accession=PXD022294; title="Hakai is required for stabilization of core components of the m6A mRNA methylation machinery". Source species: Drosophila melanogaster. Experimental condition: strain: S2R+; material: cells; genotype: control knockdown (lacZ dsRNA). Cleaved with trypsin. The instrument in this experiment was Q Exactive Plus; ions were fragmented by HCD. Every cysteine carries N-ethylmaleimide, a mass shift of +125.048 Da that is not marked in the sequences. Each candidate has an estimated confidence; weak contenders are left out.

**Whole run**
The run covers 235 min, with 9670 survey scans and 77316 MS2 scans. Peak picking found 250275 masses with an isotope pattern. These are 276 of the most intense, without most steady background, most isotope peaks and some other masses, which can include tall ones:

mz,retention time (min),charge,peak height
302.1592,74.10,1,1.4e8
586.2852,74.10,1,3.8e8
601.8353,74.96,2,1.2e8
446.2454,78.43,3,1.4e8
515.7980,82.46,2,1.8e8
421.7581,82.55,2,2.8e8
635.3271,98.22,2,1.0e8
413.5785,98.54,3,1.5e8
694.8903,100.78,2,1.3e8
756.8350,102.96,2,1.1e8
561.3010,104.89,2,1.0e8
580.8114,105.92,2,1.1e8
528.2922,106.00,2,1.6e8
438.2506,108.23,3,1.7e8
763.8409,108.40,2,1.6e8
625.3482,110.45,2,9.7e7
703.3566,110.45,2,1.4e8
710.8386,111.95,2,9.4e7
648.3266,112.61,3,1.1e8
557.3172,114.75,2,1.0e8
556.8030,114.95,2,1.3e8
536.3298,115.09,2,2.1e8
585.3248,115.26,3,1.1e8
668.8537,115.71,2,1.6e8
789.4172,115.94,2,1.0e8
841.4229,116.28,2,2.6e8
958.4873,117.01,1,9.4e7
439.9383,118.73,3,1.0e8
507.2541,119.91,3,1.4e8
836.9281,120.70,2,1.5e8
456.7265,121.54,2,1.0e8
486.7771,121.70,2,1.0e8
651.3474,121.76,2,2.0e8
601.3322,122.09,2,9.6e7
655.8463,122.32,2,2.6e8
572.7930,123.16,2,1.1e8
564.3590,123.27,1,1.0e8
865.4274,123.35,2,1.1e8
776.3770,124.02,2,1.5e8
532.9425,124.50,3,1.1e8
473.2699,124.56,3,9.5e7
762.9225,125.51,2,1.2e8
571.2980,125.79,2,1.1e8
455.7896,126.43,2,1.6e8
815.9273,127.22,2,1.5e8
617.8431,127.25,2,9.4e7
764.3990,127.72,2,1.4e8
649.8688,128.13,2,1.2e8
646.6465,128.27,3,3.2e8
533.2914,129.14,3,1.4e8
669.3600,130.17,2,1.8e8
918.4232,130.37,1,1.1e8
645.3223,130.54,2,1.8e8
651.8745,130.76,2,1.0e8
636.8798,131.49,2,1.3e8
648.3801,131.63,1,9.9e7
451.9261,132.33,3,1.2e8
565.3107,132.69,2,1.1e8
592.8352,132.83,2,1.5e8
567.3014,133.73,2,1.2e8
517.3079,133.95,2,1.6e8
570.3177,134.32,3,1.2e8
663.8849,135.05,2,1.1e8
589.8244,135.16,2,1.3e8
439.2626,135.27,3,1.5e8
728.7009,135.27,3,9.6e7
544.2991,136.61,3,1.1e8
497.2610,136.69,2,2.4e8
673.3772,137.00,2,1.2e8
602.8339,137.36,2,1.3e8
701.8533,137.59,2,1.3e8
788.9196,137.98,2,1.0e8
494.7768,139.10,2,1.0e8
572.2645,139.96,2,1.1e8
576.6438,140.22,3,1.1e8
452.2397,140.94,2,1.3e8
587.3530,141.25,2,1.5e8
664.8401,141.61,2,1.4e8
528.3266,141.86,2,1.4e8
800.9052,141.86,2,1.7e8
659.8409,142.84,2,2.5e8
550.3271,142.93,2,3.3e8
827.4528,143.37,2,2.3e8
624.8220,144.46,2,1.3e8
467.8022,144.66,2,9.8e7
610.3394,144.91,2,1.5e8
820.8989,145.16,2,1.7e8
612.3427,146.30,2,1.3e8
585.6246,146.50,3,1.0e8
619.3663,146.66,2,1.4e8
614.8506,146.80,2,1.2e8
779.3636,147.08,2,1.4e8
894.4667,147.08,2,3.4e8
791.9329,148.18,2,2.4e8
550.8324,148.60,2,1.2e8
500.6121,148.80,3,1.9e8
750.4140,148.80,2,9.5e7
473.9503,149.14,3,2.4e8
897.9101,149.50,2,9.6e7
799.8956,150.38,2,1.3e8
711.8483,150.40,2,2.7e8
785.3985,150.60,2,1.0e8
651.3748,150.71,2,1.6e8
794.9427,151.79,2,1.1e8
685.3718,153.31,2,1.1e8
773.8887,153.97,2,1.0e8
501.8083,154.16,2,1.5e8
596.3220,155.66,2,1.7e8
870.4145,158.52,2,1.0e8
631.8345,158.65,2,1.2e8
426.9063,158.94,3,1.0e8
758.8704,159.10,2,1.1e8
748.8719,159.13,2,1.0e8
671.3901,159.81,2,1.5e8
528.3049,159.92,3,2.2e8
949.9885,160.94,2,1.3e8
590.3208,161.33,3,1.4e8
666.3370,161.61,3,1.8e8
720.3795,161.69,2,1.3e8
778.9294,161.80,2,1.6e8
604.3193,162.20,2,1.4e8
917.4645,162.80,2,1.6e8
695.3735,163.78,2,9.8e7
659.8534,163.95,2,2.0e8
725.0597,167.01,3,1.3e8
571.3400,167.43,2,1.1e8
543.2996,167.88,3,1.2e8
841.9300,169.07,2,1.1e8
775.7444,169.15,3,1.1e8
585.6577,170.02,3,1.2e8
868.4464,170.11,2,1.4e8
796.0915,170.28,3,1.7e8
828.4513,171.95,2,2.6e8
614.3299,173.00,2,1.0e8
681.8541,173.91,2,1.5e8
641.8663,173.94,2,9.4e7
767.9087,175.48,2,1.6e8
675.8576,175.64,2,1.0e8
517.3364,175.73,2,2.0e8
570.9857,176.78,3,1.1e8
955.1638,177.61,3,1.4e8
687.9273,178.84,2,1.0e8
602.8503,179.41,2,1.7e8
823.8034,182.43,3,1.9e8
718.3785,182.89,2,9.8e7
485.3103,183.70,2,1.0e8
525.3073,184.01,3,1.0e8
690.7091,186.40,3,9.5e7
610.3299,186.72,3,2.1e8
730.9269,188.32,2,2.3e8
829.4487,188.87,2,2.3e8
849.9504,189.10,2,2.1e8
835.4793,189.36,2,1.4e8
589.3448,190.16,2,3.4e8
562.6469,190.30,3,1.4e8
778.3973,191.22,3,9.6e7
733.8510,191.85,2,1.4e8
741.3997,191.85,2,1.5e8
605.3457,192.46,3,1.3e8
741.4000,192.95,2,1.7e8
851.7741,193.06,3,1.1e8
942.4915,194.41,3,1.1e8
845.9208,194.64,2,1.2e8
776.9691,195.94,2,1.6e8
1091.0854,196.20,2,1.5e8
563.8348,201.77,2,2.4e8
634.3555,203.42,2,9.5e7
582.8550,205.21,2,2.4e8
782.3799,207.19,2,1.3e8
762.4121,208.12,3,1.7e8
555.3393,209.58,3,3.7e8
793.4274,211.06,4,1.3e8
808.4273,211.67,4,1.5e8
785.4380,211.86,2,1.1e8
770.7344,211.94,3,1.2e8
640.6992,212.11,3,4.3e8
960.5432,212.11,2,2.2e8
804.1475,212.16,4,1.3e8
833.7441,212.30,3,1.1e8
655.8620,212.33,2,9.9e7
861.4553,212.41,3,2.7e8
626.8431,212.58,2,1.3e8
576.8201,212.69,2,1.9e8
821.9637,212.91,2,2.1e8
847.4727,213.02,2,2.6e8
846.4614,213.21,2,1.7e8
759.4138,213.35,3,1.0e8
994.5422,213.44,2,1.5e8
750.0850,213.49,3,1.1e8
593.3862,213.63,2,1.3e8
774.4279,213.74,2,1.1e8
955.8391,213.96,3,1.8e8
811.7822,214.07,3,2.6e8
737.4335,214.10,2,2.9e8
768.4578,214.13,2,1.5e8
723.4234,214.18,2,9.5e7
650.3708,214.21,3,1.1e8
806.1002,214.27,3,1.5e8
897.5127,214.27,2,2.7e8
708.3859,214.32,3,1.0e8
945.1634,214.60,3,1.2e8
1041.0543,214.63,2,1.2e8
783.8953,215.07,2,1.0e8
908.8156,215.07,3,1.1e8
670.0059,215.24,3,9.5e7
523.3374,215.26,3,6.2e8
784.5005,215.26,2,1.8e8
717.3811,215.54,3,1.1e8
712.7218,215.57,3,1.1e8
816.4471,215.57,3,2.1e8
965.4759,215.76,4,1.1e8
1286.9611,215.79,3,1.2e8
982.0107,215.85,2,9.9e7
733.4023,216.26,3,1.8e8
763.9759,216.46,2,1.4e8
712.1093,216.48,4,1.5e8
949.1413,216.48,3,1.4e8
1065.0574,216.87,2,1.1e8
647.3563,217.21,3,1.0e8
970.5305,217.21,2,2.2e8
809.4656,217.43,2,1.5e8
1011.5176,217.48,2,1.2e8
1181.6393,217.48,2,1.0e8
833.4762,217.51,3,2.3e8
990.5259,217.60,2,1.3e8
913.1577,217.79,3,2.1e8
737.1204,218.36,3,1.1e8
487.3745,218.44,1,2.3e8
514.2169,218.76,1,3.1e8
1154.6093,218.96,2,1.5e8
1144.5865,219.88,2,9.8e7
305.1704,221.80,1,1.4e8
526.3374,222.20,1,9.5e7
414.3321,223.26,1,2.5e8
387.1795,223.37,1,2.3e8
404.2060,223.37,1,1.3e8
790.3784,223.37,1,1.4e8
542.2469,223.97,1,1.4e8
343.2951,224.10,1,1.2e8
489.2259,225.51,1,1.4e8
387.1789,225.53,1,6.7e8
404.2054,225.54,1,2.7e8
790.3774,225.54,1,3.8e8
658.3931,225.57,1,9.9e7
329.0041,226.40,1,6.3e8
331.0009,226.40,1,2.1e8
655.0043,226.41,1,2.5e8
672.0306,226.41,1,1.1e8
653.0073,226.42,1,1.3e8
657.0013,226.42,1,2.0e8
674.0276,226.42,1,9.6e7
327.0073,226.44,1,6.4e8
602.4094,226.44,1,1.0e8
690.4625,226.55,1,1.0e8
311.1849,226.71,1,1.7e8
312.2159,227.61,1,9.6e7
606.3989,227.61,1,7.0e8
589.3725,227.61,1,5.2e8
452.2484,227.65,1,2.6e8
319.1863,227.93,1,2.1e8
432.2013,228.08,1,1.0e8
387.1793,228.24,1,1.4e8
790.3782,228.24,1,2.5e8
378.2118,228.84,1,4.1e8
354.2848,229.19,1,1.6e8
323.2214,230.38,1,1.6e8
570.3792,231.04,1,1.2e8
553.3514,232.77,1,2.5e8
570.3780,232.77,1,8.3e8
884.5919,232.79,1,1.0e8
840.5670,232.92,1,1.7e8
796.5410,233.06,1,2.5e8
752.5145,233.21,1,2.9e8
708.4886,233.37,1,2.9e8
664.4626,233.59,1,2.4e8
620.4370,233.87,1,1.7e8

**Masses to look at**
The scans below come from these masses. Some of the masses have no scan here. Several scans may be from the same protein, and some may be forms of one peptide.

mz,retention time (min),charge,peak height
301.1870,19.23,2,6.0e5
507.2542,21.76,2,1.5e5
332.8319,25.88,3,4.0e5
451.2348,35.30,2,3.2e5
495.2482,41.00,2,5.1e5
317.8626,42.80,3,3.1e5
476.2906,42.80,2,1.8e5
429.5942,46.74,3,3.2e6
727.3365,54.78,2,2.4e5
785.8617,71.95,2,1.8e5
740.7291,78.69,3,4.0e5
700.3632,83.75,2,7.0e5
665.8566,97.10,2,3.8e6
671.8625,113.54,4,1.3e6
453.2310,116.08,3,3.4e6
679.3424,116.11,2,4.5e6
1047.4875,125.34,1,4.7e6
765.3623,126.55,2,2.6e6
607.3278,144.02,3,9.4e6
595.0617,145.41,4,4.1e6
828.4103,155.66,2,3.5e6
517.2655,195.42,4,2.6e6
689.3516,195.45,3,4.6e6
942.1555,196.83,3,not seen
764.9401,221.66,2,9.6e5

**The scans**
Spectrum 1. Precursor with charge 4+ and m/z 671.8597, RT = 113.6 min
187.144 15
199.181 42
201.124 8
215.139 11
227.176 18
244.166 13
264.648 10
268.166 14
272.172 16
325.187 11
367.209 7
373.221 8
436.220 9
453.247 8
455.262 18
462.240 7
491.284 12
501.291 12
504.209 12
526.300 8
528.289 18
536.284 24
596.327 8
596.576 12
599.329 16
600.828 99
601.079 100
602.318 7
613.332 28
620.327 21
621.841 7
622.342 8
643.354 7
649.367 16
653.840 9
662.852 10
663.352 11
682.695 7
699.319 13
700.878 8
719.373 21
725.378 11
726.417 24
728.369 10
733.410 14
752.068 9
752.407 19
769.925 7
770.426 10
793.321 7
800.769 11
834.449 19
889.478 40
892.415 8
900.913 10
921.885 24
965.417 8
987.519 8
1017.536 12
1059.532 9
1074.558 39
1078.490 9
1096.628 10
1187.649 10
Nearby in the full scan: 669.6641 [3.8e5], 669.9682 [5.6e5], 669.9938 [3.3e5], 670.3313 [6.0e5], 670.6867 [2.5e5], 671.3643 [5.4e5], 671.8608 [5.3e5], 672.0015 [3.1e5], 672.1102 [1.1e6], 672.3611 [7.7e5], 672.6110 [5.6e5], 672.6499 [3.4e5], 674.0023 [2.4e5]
Possible sequences: no confident match
Some peaks fit a peptide that may have been co-isolated: GPLGQYISAPNPK, charge 2, m/z 671.36; its peaks: 244.166 y2, 268.166 b3, 325.187 b4, 453.247 b5, 455.262 y4, 526.300 y5, 613.332 y6, 726.417 y7, 889.478 y8, 1017.536 y9, 1074.558 y10, 1187.649 y11

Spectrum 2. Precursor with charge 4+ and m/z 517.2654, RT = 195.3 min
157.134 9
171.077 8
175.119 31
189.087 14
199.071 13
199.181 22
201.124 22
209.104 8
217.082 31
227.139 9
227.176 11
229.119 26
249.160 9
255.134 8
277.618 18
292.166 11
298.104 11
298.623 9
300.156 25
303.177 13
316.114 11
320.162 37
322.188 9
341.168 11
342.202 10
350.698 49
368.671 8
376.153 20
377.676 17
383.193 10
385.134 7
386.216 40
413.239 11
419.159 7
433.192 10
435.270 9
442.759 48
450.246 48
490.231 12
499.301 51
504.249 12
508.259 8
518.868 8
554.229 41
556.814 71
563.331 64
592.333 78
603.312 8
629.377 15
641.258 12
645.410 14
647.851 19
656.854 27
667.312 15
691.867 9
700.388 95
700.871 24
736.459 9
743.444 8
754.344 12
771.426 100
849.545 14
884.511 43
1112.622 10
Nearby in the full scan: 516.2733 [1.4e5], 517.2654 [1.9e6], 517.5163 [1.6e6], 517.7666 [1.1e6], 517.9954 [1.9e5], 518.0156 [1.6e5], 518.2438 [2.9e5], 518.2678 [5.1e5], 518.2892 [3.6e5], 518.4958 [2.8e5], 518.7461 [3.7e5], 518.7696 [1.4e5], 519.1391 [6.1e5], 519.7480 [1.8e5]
Possible sequences:
  YKM[Oxidation]DLSEADLLAHLFQR: very high
Protein: Uncharacterized protein, isoform E (FBpp0111587, X2JD61)
Interpreted peaks: 771.426 y6, 700.388 y5, 592.333 y10++, 556.814 y9++, 563.331 y4, 499.301 y8++, 350.698 y5++, 450.246 y3, 442.759 y7++, 884.511 y7, 554.229 b4, 386.216 y6++, 217.082 int. SE, 175.119 y1, 656.854 y11++, 229.119 int. DL, 300.156 int. ADL, 201.124 int. LS, 199.181 int. LL-CO, 376.153 int. M[Oxidation]DL, 647.851 y11-H2O++, 277.618 b4++, 377.676 b6++, 667.312 b5, 189.087 int. SE-CO, 199.071 int. SE-H2O, 303.177 y2, 754.344 b6, 490.231 b4-CH4SO, 504.249 int. KM[Oxidation]DL, 292.166 b2, 227.176 int. LL, 413.239 int. ADLL, 316.114 int. EAD, 298.104 int. EAD-H2O, 1112.622 y9, 342.202 int. DLL, 433.192 b7-H2O++, 322.188 int. LAH, 435.270 int. LLAH, 209.104 int. AH, 368.671 b6-H2O++, 603.312 b5-CH4SO

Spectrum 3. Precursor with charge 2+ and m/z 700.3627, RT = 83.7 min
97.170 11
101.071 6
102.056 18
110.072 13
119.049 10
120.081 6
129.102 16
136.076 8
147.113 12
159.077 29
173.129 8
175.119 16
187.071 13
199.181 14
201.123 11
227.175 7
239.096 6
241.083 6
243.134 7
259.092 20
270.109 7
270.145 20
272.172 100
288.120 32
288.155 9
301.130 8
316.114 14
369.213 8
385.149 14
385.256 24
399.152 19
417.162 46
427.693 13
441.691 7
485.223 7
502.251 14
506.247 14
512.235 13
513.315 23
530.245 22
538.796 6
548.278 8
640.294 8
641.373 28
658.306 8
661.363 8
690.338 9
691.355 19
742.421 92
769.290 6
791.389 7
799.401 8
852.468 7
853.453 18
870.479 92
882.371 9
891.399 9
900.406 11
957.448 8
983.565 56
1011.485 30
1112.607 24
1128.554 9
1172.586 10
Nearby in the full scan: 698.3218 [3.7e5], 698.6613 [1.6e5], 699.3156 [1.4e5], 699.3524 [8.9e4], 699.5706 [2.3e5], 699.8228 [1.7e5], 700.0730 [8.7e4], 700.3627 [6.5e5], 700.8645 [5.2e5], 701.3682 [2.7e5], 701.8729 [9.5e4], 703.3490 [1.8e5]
Possible sequences:
  TGEELQTQQLPR: very high
Protein: Uncharacterized protein, isoform E (FBpp0111587, X2JD61)
Interpreted peaks: 272.172 y2, 742.421 y6, 870.479 y7, 983.565 y8, 417.162 b4, 288.120 b3, 159.077 b2, 641.373 y5, 385.256 y3, 1112.607 y9, 513.315 y4, 530.245 b5, 259.092 int. EE, 399.152 b4-H2O, 691.355 p-H2O++, 853.453 y7-NH3, 102.056 imm(E), 175.119 y1, 502.251 a5, 316.114 int. GEE, 512.235 b5-H2O, 187.071 int. GE, 1128.554 b10, 640.294 b6-H2O, 658.306 b6, 270.109 b3-H2O, 243.134 int. EL, 852.468 y7-H2O, 101.071 imm(Q), 241.083 int. EE-H2O

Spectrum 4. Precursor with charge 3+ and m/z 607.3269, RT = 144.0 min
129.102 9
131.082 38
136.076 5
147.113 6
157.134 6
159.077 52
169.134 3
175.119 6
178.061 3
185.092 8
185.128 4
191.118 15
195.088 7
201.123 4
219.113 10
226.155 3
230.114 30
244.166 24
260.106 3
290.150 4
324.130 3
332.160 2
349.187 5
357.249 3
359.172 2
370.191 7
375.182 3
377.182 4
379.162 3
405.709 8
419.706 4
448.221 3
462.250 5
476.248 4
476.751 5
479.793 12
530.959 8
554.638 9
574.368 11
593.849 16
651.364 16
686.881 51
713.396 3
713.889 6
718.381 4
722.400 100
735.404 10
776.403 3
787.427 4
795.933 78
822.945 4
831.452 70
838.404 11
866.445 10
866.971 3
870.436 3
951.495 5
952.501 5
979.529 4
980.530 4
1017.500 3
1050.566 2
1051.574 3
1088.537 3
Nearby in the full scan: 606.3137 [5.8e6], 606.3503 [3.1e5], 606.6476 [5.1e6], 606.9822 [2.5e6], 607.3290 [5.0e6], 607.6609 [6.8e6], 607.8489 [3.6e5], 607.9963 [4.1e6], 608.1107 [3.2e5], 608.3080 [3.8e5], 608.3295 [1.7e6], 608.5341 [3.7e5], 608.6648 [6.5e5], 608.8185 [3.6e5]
Possible sequences:
  SAAFAADLDRLDKLSAR: very high
Protein: Uncharacterized protein, isoform E (FBpp0111587, X2JD61)
Interpreted peaks: 722.400 y13++, 795.933 y14++, 831.452 y15++, 159.077 b2, 686.881 y12++, 131.082 a2, 230.114 b3, 593.849 y10++, 651.364 y11++, 191.118 int. AF-CO, 479.793 y8++, 574.368 y5, 219.113 int. AF, 554.638 y15+++, 530.959 y14+++, 713.889 y13-NH3++, 175.119 y1, 349.187 a4, 822.945 y15-NH3++, 787.427 y14-NH3++, 377.182 b4, 290.150 int. AAF, 201.123 int. LS, 866.971 y16++, 448.221 b5, 713.396 y13-H2O++, 359.172 b4-H2O
Probably co-isolated: GHEKDSLALMQSYLPK, charge 3, m/z 606.31; its peaks: 147.113 y1, 195.088 b2, 244.166 y2, 324.130 b3, 357.249 y3, 735.404 y6, 838.404 b8, 866.445 y7, 951.495 b9, 979.529 y8, 1050.566 y9

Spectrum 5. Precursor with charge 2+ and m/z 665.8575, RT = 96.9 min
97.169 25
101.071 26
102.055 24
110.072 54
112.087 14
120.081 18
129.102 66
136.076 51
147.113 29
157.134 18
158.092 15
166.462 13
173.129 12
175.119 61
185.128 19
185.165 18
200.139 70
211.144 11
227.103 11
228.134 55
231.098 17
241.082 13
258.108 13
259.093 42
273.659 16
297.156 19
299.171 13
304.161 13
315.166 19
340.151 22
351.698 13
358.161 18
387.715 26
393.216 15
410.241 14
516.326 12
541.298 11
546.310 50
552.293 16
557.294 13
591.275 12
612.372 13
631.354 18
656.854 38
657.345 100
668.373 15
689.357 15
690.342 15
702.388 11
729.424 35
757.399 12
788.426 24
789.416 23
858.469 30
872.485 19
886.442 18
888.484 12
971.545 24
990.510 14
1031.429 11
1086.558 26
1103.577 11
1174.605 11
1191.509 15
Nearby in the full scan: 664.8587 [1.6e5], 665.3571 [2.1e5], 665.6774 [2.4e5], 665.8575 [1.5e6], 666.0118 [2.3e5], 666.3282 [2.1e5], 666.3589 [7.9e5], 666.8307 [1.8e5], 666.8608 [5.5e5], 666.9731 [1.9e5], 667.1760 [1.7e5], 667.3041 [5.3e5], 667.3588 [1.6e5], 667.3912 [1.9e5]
Possible sequences:
  NLSLELDTNRR: very high
Protein: Uncharacterized protein, isoform E (FBpp0111587, X2JD61)
Interpreted peaks: 657.345 p-NH3++, 200.139 a2, 175.119 y1, 228.134 b2, 546.310 y4, 656.854 p-H2O++, 1086.558 y9-NH3, 387.715 y6++, 102.055 imm(E), 340.151 int. ELD-H2O, 297.156 b3-H2O, 315.166 b3, 358.161 int. ELD, 552.293 y9++, 158.092 y1-NH3, 112.087 imm(R-NH3), 410.241 b4-H2O, 557.294 b5, 757.399 y6-NH3, 1103.577 y9

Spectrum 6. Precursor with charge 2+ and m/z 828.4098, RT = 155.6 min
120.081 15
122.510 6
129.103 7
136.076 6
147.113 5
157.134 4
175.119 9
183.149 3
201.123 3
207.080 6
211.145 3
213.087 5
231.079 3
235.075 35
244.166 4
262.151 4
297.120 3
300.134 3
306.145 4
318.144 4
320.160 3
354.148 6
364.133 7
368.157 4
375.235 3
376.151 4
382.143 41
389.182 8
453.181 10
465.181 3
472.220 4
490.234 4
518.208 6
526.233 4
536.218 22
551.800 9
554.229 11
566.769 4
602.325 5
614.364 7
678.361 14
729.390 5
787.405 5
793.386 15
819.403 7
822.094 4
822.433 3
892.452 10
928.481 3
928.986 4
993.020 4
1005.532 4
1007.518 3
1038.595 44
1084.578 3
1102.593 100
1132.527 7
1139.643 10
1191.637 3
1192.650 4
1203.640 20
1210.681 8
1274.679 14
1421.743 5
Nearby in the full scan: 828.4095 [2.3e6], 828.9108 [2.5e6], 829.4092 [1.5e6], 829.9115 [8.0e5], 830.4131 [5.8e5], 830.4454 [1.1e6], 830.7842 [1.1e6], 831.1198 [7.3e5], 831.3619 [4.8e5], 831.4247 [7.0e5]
Possible sequences:
  M[Oxidation]SFATPLVDGM[Oxidation]VLSR: very high
Protein: Uncharacterized protein, isoform E (FBpp0111587, X2JD61)
Interpreted peaks: 1102.593 y10, 1038.595 y10-CH4SO, 382.143 b3, 235.075 b2, 536.218 b5-H2O, 1203.640 y11, 793.386 y7, 120.081 imm(F), 678.361 y6, 1274.679 y12, 554.229 b5, 1139.643 y11-CH4SO, 453.181 b4, 892.452 y8, 175.119 y1, 551.800 y10++, 1210.681 y12-CH4SO, 389.182 b4-CH4SO, 614.364 y6-CH4SO, 364.133 b3-H2O, 819.403 p-H2O++, 207.080 a2, 354.148 a3, 1421.743 y13, 729.390 y7-CH4SO, 602.325 y11++, 262.151 y2, 526.233 a5, 1005.532 y9, 318.144 b3-CH4SO, 490.234 b5-CH4SO, 306.145 int. SFA, 320.160 int. FAT, 211.145 int. PL, 375.235 y3, 1084.578 y10-H2O, 183.149 int. PL-CO, 201.123 int. LS

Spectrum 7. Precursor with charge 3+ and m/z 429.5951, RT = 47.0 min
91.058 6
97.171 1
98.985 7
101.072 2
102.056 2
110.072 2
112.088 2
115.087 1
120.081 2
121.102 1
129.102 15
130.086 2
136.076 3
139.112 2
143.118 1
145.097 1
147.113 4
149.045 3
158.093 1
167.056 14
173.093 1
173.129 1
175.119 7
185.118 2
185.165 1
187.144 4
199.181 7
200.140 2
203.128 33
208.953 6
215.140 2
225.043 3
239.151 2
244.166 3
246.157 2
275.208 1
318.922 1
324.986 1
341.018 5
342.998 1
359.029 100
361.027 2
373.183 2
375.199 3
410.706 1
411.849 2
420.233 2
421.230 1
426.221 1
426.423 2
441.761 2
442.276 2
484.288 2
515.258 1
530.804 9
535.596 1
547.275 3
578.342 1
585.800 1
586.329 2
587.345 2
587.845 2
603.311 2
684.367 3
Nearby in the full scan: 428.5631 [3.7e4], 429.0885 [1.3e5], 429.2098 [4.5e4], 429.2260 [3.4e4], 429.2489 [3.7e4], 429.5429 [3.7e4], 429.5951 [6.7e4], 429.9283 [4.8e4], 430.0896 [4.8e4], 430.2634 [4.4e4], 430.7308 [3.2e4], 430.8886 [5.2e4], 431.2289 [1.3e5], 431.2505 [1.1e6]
Possible sequences: unidentified

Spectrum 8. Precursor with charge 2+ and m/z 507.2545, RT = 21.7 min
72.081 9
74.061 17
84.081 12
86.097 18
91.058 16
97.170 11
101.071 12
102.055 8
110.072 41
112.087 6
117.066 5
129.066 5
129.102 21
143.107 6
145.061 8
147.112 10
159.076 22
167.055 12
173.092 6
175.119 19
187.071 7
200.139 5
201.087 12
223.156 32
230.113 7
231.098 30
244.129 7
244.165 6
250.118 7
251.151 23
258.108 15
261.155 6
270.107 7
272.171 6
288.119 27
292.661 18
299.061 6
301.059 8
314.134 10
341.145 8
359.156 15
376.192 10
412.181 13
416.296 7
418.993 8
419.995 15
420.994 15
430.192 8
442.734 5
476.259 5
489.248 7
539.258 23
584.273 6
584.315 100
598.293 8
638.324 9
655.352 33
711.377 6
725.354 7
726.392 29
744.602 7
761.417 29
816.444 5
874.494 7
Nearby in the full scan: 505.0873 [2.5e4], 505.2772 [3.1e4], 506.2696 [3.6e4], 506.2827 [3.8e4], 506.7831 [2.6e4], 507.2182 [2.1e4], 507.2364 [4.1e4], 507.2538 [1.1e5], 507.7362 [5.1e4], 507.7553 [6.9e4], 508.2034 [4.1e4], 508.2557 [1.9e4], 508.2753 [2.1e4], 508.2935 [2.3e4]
Possible sequences:
  TGEAAPSQPR: very high
Protein: Cytokine receptor (dome, Q9VWE0)
Interpreted peaks: 584.315 y5, 655.352 y6, 726.392 y7, 288.119 b3, 159.076 b2, 175.119 y1, 292.661 y5++, 74.061 a1, 258.108 int. GEA, 359.156 b4, 412.181 b5-H2O, 101.071 imm(Q), 638.324 y6-NH3, 341.145 b4-H2O, 430.192 b5, 102.055 imm(E), 270.107 b3-H2O, 272.171 y2, 112.087 imm(R-NH3)

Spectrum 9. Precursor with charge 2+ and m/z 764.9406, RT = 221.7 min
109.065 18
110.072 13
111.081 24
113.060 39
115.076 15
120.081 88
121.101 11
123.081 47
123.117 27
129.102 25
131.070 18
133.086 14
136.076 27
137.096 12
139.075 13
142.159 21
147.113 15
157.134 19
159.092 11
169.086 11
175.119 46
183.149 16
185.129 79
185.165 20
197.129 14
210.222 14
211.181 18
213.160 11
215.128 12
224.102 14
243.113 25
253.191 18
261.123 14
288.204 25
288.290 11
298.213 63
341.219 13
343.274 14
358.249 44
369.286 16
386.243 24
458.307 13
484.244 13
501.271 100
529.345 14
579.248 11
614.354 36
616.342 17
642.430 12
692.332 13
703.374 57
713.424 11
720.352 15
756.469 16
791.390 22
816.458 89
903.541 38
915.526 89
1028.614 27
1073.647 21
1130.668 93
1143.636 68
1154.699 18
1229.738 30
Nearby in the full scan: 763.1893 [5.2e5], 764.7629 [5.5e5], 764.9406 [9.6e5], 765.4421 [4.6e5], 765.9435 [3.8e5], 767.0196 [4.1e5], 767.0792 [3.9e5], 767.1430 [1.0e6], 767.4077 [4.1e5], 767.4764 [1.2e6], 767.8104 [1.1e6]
Possible sequences: unknown

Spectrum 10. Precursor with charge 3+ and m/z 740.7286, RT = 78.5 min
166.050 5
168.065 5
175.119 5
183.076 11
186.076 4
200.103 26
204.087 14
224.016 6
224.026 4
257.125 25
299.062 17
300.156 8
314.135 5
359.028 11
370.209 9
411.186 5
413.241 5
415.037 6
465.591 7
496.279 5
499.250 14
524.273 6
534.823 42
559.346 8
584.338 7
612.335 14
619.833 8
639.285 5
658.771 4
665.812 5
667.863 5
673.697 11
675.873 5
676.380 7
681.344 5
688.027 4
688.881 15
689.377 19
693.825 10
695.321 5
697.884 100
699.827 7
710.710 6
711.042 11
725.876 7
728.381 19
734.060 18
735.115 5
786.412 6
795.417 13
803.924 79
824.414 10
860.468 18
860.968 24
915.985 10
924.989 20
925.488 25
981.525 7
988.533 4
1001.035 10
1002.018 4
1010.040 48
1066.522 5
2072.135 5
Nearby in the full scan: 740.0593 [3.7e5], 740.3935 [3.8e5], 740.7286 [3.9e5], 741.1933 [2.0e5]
Possible sequences: no confident match
Some peaks fit a peptide that may have been co-isolated: AQGLEIPDPNDKRPTRPGTR, charge 3, m/z 740.06; its peaks: 175.119 y1, 200.103 b2, 257.125 b3, 370.209 b4, 499.250 b5, 612.335 b6, 824.414 b8

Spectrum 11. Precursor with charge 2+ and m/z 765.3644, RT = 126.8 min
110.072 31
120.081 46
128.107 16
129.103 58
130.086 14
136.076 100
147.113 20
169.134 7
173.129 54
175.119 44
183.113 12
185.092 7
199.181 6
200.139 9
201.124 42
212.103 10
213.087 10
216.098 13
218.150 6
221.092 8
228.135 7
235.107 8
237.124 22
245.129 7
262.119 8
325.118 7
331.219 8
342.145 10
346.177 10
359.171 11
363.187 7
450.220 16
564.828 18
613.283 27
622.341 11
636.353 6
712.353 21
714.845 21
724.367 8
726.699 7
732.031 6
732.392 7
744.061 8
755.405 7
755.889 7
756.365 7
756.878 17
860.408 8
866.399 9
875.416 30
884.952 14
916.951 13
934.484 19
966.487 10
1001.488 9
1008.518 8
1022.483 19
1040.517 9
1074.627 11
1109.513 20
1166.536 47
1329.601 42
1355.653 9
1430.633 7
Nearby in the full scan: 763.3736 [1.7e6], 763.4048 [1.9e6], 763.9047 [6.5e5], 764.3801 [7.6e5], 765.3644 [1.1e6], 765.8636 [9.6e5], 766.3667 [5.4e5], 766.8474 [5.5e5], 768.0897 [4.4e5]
Possible sequences:
  VTYGSFYVYSSEK: very high
Protein: Cytokine receptor (dome, Q9VWE0)
Interpreted peaks: 136.076 imm(Y), 129.103 y1-H2O, 173.129 a2, 1166.536 y10, 120.081 imm(F), 1329.601 y11, 201.124 b2, 875.416 y7, 613.283 y5, 712.353 y6, 147.113 y1, 1109.513 y9, 1022.483 y8, 450.220 y4, 130.086 y1-NH3, 183.113 b2-H2O, 346.177 b3-H2O, 235.107 int. SF, 221.092 int. YG, 363.187 y3

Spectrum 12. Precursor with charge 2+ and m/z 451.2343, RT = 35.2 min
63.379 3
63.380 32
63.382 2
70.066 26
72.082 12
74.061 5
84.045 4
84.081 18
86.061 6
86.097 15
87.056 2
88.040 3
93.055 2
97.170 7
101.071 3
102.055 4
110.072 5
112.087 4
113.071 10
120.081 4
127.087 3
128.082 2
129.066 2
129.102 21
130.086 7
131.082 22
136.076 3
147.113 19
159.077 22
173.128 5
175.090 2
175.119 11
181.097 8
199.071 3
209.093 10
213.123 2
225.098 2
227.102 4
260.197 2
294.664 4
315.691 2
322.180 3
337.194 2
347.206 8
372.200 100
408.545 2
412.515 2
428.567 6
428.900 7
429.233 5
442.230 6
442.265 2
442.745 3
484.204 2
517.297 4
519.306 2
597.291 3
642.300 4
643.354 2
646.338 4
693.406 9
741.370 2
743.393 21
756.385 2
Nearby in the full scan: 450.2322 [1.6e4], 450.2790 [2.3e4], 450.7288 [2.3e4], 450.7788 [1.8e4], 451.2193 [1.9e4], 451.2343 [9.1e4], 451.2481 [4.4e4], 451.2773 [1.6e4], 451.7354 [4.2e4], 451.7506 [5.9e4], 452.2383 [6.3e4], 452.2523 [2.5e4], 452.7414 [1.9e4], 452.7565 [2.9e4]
Possible sequences:
  GTPEEQLK: high
Protein: Uncharacterized protein, isoform E (FBpp0111587, X2JD61)
Interpreted peaks: 372.200 y6++, 70.066 imm(P), 131.082 a2, 159.077 b2, 743.393 y6, 129.102 y1-H2O, 147.113 y1, 84.081 imm(K-NH3), 86.097 imm(L/I), 209.093 int. PE-H2O, 130.086 y1-NH3, 442.230 p-H2O++, 74.061 imm(T), 517.297 y4, 646.338 y5, 84.045 imm(E-H2O), 227.102 int. PE, 102.055 imm(E), 101.071 imm(Q), 597.291 int. PEEQL, 260.197 y2, 484.204 int. PEEQ

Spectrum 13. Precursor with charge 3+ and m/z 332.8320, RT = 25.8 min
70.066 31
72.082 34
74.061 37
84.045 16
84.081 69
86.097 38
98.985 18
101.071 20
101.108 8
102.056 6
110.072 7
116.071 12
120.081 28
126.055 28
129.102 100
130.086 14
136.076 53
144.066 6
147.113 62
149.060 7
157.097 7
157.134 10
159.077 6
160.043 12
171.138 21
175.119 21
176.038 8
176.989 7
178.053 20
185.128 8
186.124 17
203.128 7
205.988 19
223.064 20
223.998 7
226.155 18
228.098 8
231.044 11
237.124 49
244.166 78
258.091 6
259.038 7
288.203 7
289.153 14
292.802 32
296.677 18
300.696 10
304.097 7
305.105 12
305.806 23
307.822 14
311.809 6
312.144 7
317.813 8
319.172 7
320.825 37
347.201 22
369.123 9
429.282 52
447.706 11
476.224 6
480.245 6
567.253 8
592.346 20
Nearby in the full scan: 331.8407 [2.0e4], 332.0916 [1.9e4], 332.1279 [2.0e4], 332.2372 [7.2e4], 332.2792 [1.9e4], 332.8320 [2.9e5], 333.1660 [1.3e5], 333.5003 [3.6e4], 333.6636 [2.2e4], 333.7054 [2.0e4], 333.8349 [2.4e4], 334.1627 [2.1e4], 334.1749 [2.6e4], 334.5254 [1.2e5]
Possible sequences: no confident match

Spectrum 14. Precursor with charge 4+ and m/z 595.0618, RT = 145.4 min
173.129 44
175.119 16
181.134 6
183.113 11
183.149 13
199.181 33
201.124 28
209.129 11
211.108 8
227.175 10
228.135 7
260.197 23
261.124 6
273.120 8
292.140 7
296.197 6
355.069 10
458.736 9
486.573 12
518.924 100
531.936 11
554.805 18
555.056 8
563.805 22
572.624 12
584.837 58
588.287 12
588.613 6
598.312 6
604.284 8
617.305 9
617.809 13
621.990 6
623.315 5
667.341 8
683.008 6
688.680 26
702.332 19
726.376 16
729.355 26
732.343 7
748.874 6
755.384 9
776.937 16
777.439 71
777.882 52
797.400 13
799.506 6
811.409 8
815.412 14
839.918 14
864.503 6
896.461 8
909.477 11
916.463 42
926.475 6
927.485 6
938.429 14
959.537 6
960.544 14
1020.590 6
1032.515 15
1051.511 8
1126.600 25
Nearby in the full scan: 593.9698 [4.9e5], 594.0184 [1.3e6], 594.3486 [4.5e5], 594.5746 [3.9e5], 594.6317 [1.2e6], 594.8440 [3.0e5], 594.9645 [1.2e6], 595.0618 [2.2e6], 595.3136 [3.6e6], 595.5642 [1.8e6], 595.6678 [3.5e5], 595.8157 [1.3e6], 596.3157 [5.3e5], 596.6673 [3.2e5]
Possible sequences:
  LSISNALGHETQPITINHFER: very high
Protein: Cytokine receptor (dome, Q9VWE0)
Interpreted peaks: 173.129 a2, 916.463 y7, 201.124 b2, 688.680 y18+++, 1126.600 y9, 563.805 y9++, 702.332 y5, 554.805 y9-H2O++, 726.376 y19+++, 175.119 y1, 1032.515 y18++, 839.918 y14++, 815.412 y6, 617.809 b12-NH3++, 797.400 y6-H2O, 588.287 y4, 183.113 b2-H2O, 755.384 y20+++, 458.736 y7++, 896.461 y15++, 811.409 y13++, 273.120 int. SNA, 296.197 b3-H2O

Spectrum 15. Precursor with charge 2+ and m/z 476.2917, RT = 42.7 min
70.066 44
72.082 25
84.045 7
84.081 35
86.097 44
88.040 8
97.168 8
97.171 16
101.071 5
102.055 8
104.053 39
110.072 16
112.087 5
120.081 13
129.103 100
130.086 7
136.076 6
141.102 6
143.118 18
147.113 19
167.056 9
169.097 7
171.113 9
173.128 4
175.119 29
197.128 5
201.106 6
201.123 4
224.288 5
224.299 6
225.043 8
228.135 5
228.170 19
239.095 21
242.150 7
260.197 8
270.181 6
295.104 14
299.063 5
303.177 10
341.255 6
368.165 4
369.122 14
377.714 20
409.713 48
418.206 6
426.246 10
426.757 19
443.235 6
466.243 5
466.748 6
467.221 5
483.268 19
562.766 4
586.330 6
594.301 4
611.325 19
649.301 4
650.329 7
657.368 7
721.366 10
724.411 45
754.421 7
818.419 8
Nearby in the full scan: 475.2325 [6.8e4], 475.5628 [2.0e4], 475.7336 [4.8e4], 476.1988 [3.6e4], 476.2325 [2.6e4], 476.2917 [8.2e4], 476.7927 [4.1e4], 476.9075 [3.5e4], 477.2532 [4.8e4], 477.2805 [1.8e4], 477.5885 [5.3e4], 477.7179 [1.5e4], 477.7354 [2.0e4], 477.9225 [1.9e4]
Possible sequences:
  VKLQGPPGR: very high
Protein: Uncharacterized protein, isoform E (FBpp0111587, X2JD61)
Interpreted peaks: 724.411 y7, 70.066 imm(P), 86.097 imm(L/I), 84.081 imm(K-NH3), 175.119 y1, 72.082 imm(V), 228.170 b2, 611.325 y6, 483.268 y5, 426.757 y8++, 426.246 y4, 84.045 imm(Q-NH3), 341.255 b3, 101.071 imm(Q), 112.087 imm(R-NH3), 466.243 y5-NH3, 594.301 y6-NH3

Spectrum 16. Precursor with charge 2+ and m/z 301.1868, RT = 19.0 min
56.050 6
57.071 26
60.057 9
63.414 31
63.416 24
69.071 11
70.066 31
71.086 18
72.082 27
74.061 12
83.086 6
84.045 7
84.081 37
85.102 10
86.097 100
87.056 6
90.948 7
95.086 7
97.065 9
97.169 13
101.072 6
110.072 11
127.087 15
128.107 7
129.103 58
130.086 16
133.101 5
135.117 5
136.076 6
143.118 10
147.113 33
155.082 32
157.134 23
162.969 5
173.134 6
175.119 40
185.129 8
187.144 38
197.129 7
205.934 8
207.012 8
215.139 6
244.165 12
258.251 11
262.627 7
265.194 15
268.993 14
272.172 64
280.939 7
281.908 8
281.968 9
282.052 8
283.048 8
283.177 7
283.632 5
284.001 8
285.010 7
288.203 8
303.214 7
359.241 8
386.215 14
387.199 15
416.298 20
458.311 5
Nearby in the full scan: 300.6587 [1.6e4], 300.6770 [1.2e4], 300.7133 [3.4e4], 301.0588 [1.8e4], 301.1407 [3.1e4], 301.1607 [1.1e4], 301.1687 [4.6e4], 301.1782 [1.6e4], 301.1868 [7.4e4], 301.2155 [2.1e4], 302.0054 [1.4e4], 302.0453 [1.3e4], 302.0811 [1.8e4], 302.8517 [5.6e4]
Possible sequences: none found

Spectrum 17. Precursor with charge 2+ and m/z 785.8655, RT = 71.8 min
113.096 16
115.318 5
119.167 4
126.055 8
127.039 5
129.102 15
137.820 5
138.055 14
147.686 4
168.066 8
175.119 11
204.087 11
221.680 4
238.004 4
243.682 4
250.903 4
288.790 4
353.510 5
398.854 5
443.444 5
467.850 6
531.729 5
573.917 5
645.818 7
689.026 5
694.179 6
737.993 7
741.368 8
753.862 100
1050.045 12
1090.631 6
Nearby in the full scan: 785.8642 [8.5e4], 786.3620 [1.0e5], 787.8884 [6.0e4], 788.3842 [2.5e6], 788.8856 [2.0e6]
Possible sequences: unassigned

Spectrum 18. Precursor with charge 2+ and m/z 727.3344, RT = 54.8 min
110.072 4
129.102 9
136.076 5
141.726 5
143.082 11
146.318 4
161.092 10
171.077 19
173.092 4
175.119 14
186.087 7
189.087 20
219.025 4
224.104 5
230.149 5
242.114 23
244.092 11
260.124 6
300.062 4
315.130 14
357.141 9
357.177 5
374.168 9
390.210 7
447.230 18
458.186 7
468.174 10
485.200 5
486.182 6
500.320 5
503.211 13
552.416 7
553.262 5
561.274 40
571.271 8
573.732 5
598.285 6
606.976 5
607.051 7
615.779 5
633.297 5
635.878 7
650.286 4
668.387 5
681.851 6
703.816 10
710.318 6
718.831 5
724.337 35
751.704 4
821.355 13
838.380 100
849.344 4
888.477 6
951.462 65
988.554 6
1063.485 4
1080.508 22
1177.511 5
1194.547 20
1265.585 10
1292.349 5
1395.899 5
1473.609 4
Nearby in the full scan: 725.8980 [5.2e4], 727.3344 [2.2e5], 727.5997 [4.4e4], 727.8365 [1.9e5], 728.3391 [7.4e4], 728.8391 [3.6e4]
Possible sequences:
  STANELNYNGSQR: very high
Protein: Uncharacterized protein, isoform E (FBpp0111587, X2JD61)
Interpreted peaks: 838.380 y7, 951.462 y8, 561.274 y5, 724.337 y6, 242.114 b3-H2O, 1080.508 y9, 189.087 b2, 1194.547 y10, 171.077 b2-H2O, 447.230 y4, 175.119 y1, 315.130 int. ANE, 821.355 y7-NH3, 503.211 b5, 244.092 int. NE, 1265.585 y11, 161.092 a2, 357.141 b4-NH3, 374.168 b4, 390.210 y3, 186.087 int. AN, 486.182 b5-NH3, 260.124 b3, 598.285 b6-H2O, 485.200 b5-H2O, 136.076 imm(Y), 357.177 int. NEL, 633.297 y11++, 1063.485 y9-NH3, 173.092 int. TA

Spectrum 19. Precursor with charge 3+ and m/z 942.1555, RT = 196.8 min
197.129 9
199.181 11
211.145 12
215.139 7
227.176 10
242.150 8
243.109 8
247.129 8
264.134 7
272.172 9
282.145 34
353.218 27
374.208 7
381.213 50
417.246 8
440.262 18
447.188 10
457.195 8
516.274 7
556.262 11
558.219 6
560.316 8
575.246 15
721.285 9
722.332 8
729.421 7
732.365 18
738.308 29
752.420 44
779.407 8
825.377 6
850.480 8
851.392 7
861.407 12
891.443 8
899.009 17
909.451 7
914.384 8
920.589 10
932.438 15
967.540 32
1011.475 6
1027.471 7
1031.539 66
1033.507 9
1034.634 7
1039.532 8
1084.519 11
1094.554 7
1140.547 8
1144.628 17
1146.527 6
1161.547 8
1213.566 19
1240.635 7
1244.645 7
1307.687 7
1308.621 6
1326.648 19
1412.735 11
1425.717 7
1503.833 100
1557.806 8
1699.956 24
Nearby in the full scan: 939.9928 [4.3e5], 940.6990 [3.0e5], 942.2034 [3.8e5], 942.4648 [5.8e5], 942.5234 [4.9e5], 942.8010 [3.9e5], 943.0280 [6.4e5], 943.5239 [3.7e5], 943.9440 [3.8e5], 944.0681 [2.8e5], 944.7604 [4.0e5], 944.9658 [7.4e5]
Possible sequences: no confident match

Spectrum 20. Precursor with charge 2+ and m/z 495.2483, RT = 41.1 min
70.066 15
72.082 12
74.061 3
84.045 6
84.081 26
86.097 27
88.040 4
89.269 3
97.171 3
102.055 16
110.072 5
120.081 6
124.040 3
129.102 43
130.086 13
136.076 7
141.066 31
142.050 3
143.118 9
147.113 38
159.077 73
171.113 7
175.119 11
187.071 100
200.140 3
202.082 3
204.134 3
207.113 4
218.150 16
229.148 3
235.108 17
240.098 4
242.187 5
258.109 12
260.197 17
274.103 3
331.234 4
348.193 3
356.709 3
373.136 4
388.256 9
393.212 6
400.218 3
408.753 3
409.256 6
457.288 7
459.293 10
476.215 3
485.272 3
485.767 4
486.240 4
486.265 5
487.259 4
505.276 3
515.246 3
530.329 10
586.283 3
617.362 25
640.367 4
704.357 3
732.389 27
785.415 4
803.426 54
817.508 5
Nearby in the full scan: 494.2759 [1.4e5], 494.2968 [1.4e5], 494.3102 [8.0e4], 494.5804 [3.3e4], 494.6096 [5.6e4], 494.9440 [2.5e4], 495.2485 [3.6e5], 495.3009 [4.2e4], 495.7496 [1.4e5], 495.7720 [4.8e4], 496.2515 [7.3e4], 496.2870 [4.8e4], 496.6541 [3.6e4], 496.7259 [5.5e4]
Possible sequences:
  GEADSAAGLAK: very high
Protein: Uncharacterized protein, isoform E (FBpp0111587, X2JD61)
Interpreted peaks: 187.071 b2, 159.077 a2, 803.426 y9, 129.102 y1-H2O, 147.113 y1, 732.389 y8, 86.097 imm(L/I), 84.081 imm(K-NH3), 617.362 y7, 102.055 imm(E), 218.150 y2, 130.086 y1-NH3, 258.109 b3, 530.329 y6, 459.293 y5, 388.256 y4, 143.118 int. GL-CO, 171.113 int. GL, 84.045 imm(E-H2O), 393.212 y9-H2O++, 331.234 y3, 486.240 p-H2O++, 785.415 y9-H2O, 240.098 b3-H2O, 373.136 b4, 88.040 imm(D), 200.140 y2-H2O, 274.103 int. ADS

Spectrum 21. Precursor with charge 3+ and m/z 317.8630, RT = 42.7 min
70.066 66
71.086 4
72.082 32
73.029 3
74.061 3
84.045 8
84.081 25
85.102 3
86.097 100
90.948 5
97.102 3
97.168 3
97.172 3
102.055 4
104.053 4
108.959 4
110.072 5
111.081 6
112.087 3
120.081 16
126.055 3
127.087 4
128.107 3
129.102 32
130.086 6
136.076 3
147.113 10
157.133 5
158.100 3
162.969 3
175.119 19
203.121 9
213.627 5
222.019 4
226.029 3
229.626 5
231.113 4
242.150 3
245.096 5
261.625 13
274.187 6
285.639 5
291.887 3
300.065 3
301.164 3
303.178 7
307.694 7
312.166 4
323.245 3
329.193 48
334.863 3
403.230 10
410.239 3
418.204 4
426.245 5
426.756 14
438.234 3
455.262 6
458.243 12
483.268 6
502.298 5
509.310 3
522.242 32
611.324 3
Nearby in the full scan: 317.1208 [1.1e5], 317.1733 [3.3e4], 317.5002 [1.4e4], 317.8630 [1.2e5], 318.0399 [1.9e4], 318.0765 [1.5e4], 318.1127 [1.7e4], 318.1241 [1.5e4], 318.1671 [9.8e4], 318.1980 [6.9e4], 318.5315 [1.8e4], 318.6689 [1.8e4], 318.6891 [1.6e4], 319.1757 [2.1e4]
Same neutral mass as scan 15, in a different charge state and at about the same time. Shared peaks include that scan's y1, y4, y5, y6 and y8++.
Possible sequences:
  VKLQGPPGR: very high
Protein: Uncharacterized protein, isoform E (FBpp0111587, X2JD61)
Interpreted peaks: 86.097 imm(L/I), 70.066 imm(P), 329.193 y3, 72.082 imm(V), 84.081 imm(K-NH3), 175.119 y1, 426.756 y8++, 84.045 imm(Q-NH3), 483.268 y5, 426.245 y4, 213.627 y4++, 312.166 y3-NH3, 509.310 b5-NH3, 112.087 imm(R-NH3), 242.150 int. LQ, 611.324 y6, 323.245 b3-H2O

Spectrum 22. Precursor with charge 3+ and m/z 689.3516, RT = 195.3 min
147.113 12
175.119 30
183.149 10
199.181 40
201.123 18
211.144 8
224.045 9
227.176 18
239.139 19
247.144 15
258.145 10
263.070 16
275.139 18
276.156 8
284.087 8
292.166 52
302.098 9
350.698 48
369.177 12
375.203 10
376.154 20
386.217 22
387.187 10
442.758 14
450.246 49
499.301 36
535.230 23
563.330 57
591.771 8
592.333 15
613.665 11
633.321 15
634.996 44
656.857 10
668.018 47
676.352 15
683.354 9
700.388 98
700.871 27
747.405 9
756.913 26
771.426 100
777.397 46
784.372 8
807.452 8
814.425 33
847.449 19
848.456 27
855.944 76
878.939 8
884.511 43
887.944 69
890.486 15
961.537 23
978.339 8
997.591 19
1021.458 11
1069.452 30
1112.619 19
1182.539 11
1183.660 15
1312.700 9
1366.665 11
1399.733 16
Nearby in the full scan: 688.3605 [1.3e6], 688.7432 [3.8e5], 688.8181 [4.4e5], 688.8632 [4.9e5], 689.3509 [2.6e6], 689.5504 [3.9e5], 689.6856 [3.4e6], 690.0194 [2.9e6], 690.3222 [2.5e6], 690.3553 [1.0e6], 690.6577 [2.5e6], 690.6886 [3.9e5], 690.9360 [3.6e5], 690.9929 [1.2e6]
The same neutral mass as scan 2, in a different charge state and at about the same time. Shared peaks include scan 2's y6, y6++, y7, y7++, y8++, y9, y10++ and y11++.
Possible sequences:
  YKM[Oxidation]DLSEADLLAHLFQR: very high
Protein: Uncharacterized protein, isoform E (FBpp0111587, X2JD61)
Interpreted peaks: 771.426 y6, 700.388 y5, 855.944 y15-CH4SO++, 887.944 y15++, 563.330 y4, 292.166 b2, 450.246 y3, 350.698 y5++, 668.018 p-CH4SO+++, 634.996 y16+++, 884.511 y7, 199.181 int. LL-CO, 499.301 y8++, 814.425 y14++, 175.119 y1, 1069.452 b9, 756.913 y13++, 535.230 b9++, 386.217 y6++, 376.154 int. M[Oxidation]DL, 997.591 y8, 1112.619 y9, 275.139 b2-NH3, 201.123 int. LS, 227.176 int. LL, 263.070 int. M[Oxidation]D, 1399.733 y12, 1183.660 y10, 592.333 y10++, 442.758 y7++, 1366.665 b12, 1182.539 b10, 375.203 b3-CH4SO, 656.857 y11++, 1312.700 y11, 683.354 p-H2O+++, 591.771 b10++, 878.939 y15-H2O++

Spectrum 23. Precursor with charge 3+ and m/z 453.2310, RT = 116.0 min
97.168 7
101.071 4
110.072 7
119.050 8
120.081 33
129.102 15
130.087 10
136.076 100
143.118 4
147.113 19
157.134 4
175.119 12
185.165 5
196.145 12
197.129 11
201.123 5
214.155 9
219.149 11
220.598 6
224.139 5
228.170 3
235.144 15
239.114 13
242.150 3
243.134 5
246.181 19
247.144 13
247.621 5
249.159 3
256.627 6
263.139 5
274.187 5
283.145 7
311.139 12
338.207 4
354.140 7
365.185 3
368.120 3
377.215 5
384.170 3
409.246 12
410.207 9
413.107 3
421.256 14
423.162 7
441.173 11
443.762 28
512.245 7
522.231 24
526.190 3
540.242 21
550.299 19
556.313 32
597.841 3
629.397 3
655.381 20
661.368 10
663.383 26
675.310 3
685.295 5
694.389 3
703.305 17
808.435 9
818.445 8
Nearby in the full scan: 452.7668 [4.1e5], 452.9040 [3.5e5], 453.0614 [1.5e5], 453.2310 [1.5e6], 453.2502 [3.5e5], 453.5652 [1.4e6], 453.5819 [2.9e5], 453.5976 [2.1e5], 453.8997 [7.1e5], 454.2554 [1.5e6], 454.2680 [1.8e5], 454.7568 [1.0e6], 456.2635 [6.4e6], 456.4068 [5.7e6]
Possible sequences:
  THDSVYVFYVK: very high
Protein: Uncharacterized protein, isoform E (FBpp0111587, X2JD61)
Interpreted peaks: 136.076 imm(Y), 120.081 imm(F), 556.313 y4, 522.231 b5-H2O, 540.242 b5, 655.381 y5, 147.113 y1, 246.181 y2, 703.305 b6, 129.102 y1-H2O, 235.144 int. VY-CO, 239.114 b2, 247.144 int. VF, 311.139 int. FY, 409.246 y3, 219.149 int. VF-CO, 441.173 b4, 130.087 y1-NH3, 410.207 int. YVF, 818.445 y6, 354.140 b3, 512.245 a5, 110.072 imm(H), 283.145 int. FY-CO, 423.162 b4-H2O, 685.295 b6-H2O, 263.139 int. VY, 228.170 y2-H2O, 675.310 a6

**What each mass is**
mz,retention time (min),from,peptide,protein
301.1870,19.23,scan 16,no label,-
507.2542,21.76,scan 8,TGEAAPSQPR,dome
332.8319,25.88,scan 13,no label,-
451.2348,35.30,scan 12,GTPEEQLK,"Uncharacterized protein, isoform E (X2JD61)"
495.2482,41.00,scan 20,GEADSAAGLAK,"Uncharacterized protein, isoform E (X2JD61)"
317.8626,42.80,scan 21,VKLQGPPGR,"Uncharacterized protein, isoform E (X2JD61)"
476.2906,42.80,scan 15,VKLQGPPGR,"Uncharacterized protein, isoform E (X2JD61)"
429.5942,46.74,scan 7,no label,-
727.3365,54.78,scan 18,STANELNYNGSQR,"Uncharacterized protein, isoform E (X2JD61)"
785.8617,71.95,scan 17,no label,-
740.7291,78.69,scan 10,no label,-
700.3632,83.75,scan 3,TGEELQTQQLPR,"Uncharacterized protein, isoform E (X2JD61)"
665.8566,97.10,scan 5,NLSLELDTNRR,"Uncharacterized protein, isoform E (X2JD61)"
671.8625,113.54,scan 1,no label,-
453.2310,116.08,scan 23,THDSVYVFYVK,"Uncharacterized protein, isoform E (X2JD61)"
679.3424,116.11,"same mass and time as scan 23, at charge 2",THDSVYVFYVK,"Uncharacterized protein, isoform E (X2JD61)"
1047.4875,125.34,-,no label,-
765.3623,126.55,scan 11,VTYGSFYVYSSEK,dome
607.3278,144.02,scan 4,SAAFAADLDRLDKLSAR,"Uncharacterized protein, isoform E (X2JD61)"
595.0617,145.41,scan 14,LSISNALGHETQPITINHFER,dome
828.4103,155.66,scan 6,M[Oxidation]SFATPLVDGM[Oxidation]VLSR,"Uncharacterized protein, isoform E (X2JD61)"
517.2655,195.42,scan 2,YKM[Oxidation]DLSEADLLAHLFQR,"Uncharacterized protein, isoform E (X2JD61)"
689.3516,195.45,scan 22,YKM[Oxidation]DLSEADLLAHLFQR,"Uncharacterized protein, isoform E (X2JD61)"
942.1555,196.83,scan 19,no label,-
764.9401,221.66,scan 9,no label,-

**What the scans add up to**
- Scans 2, 3, 4, 5, 6, 12, 15, 18, 20, 21, 22 and 23: 10 peptides of Uncharacterized protein, isoform E (FBpp0111587, X2JD61). These scans cover residues 1381-1408, 1464-1484, 1532-1542, 1547-1557, 1610-1621, 1640-1663 and 1706-1722 of its 1724 residues.
- Scans 8, 11 and 14: 3 peptides of Cytokine receptor (dome, Q9VWE0). These scans cover residues 201-221, 335-347 and 628-637 of its 1282 residues.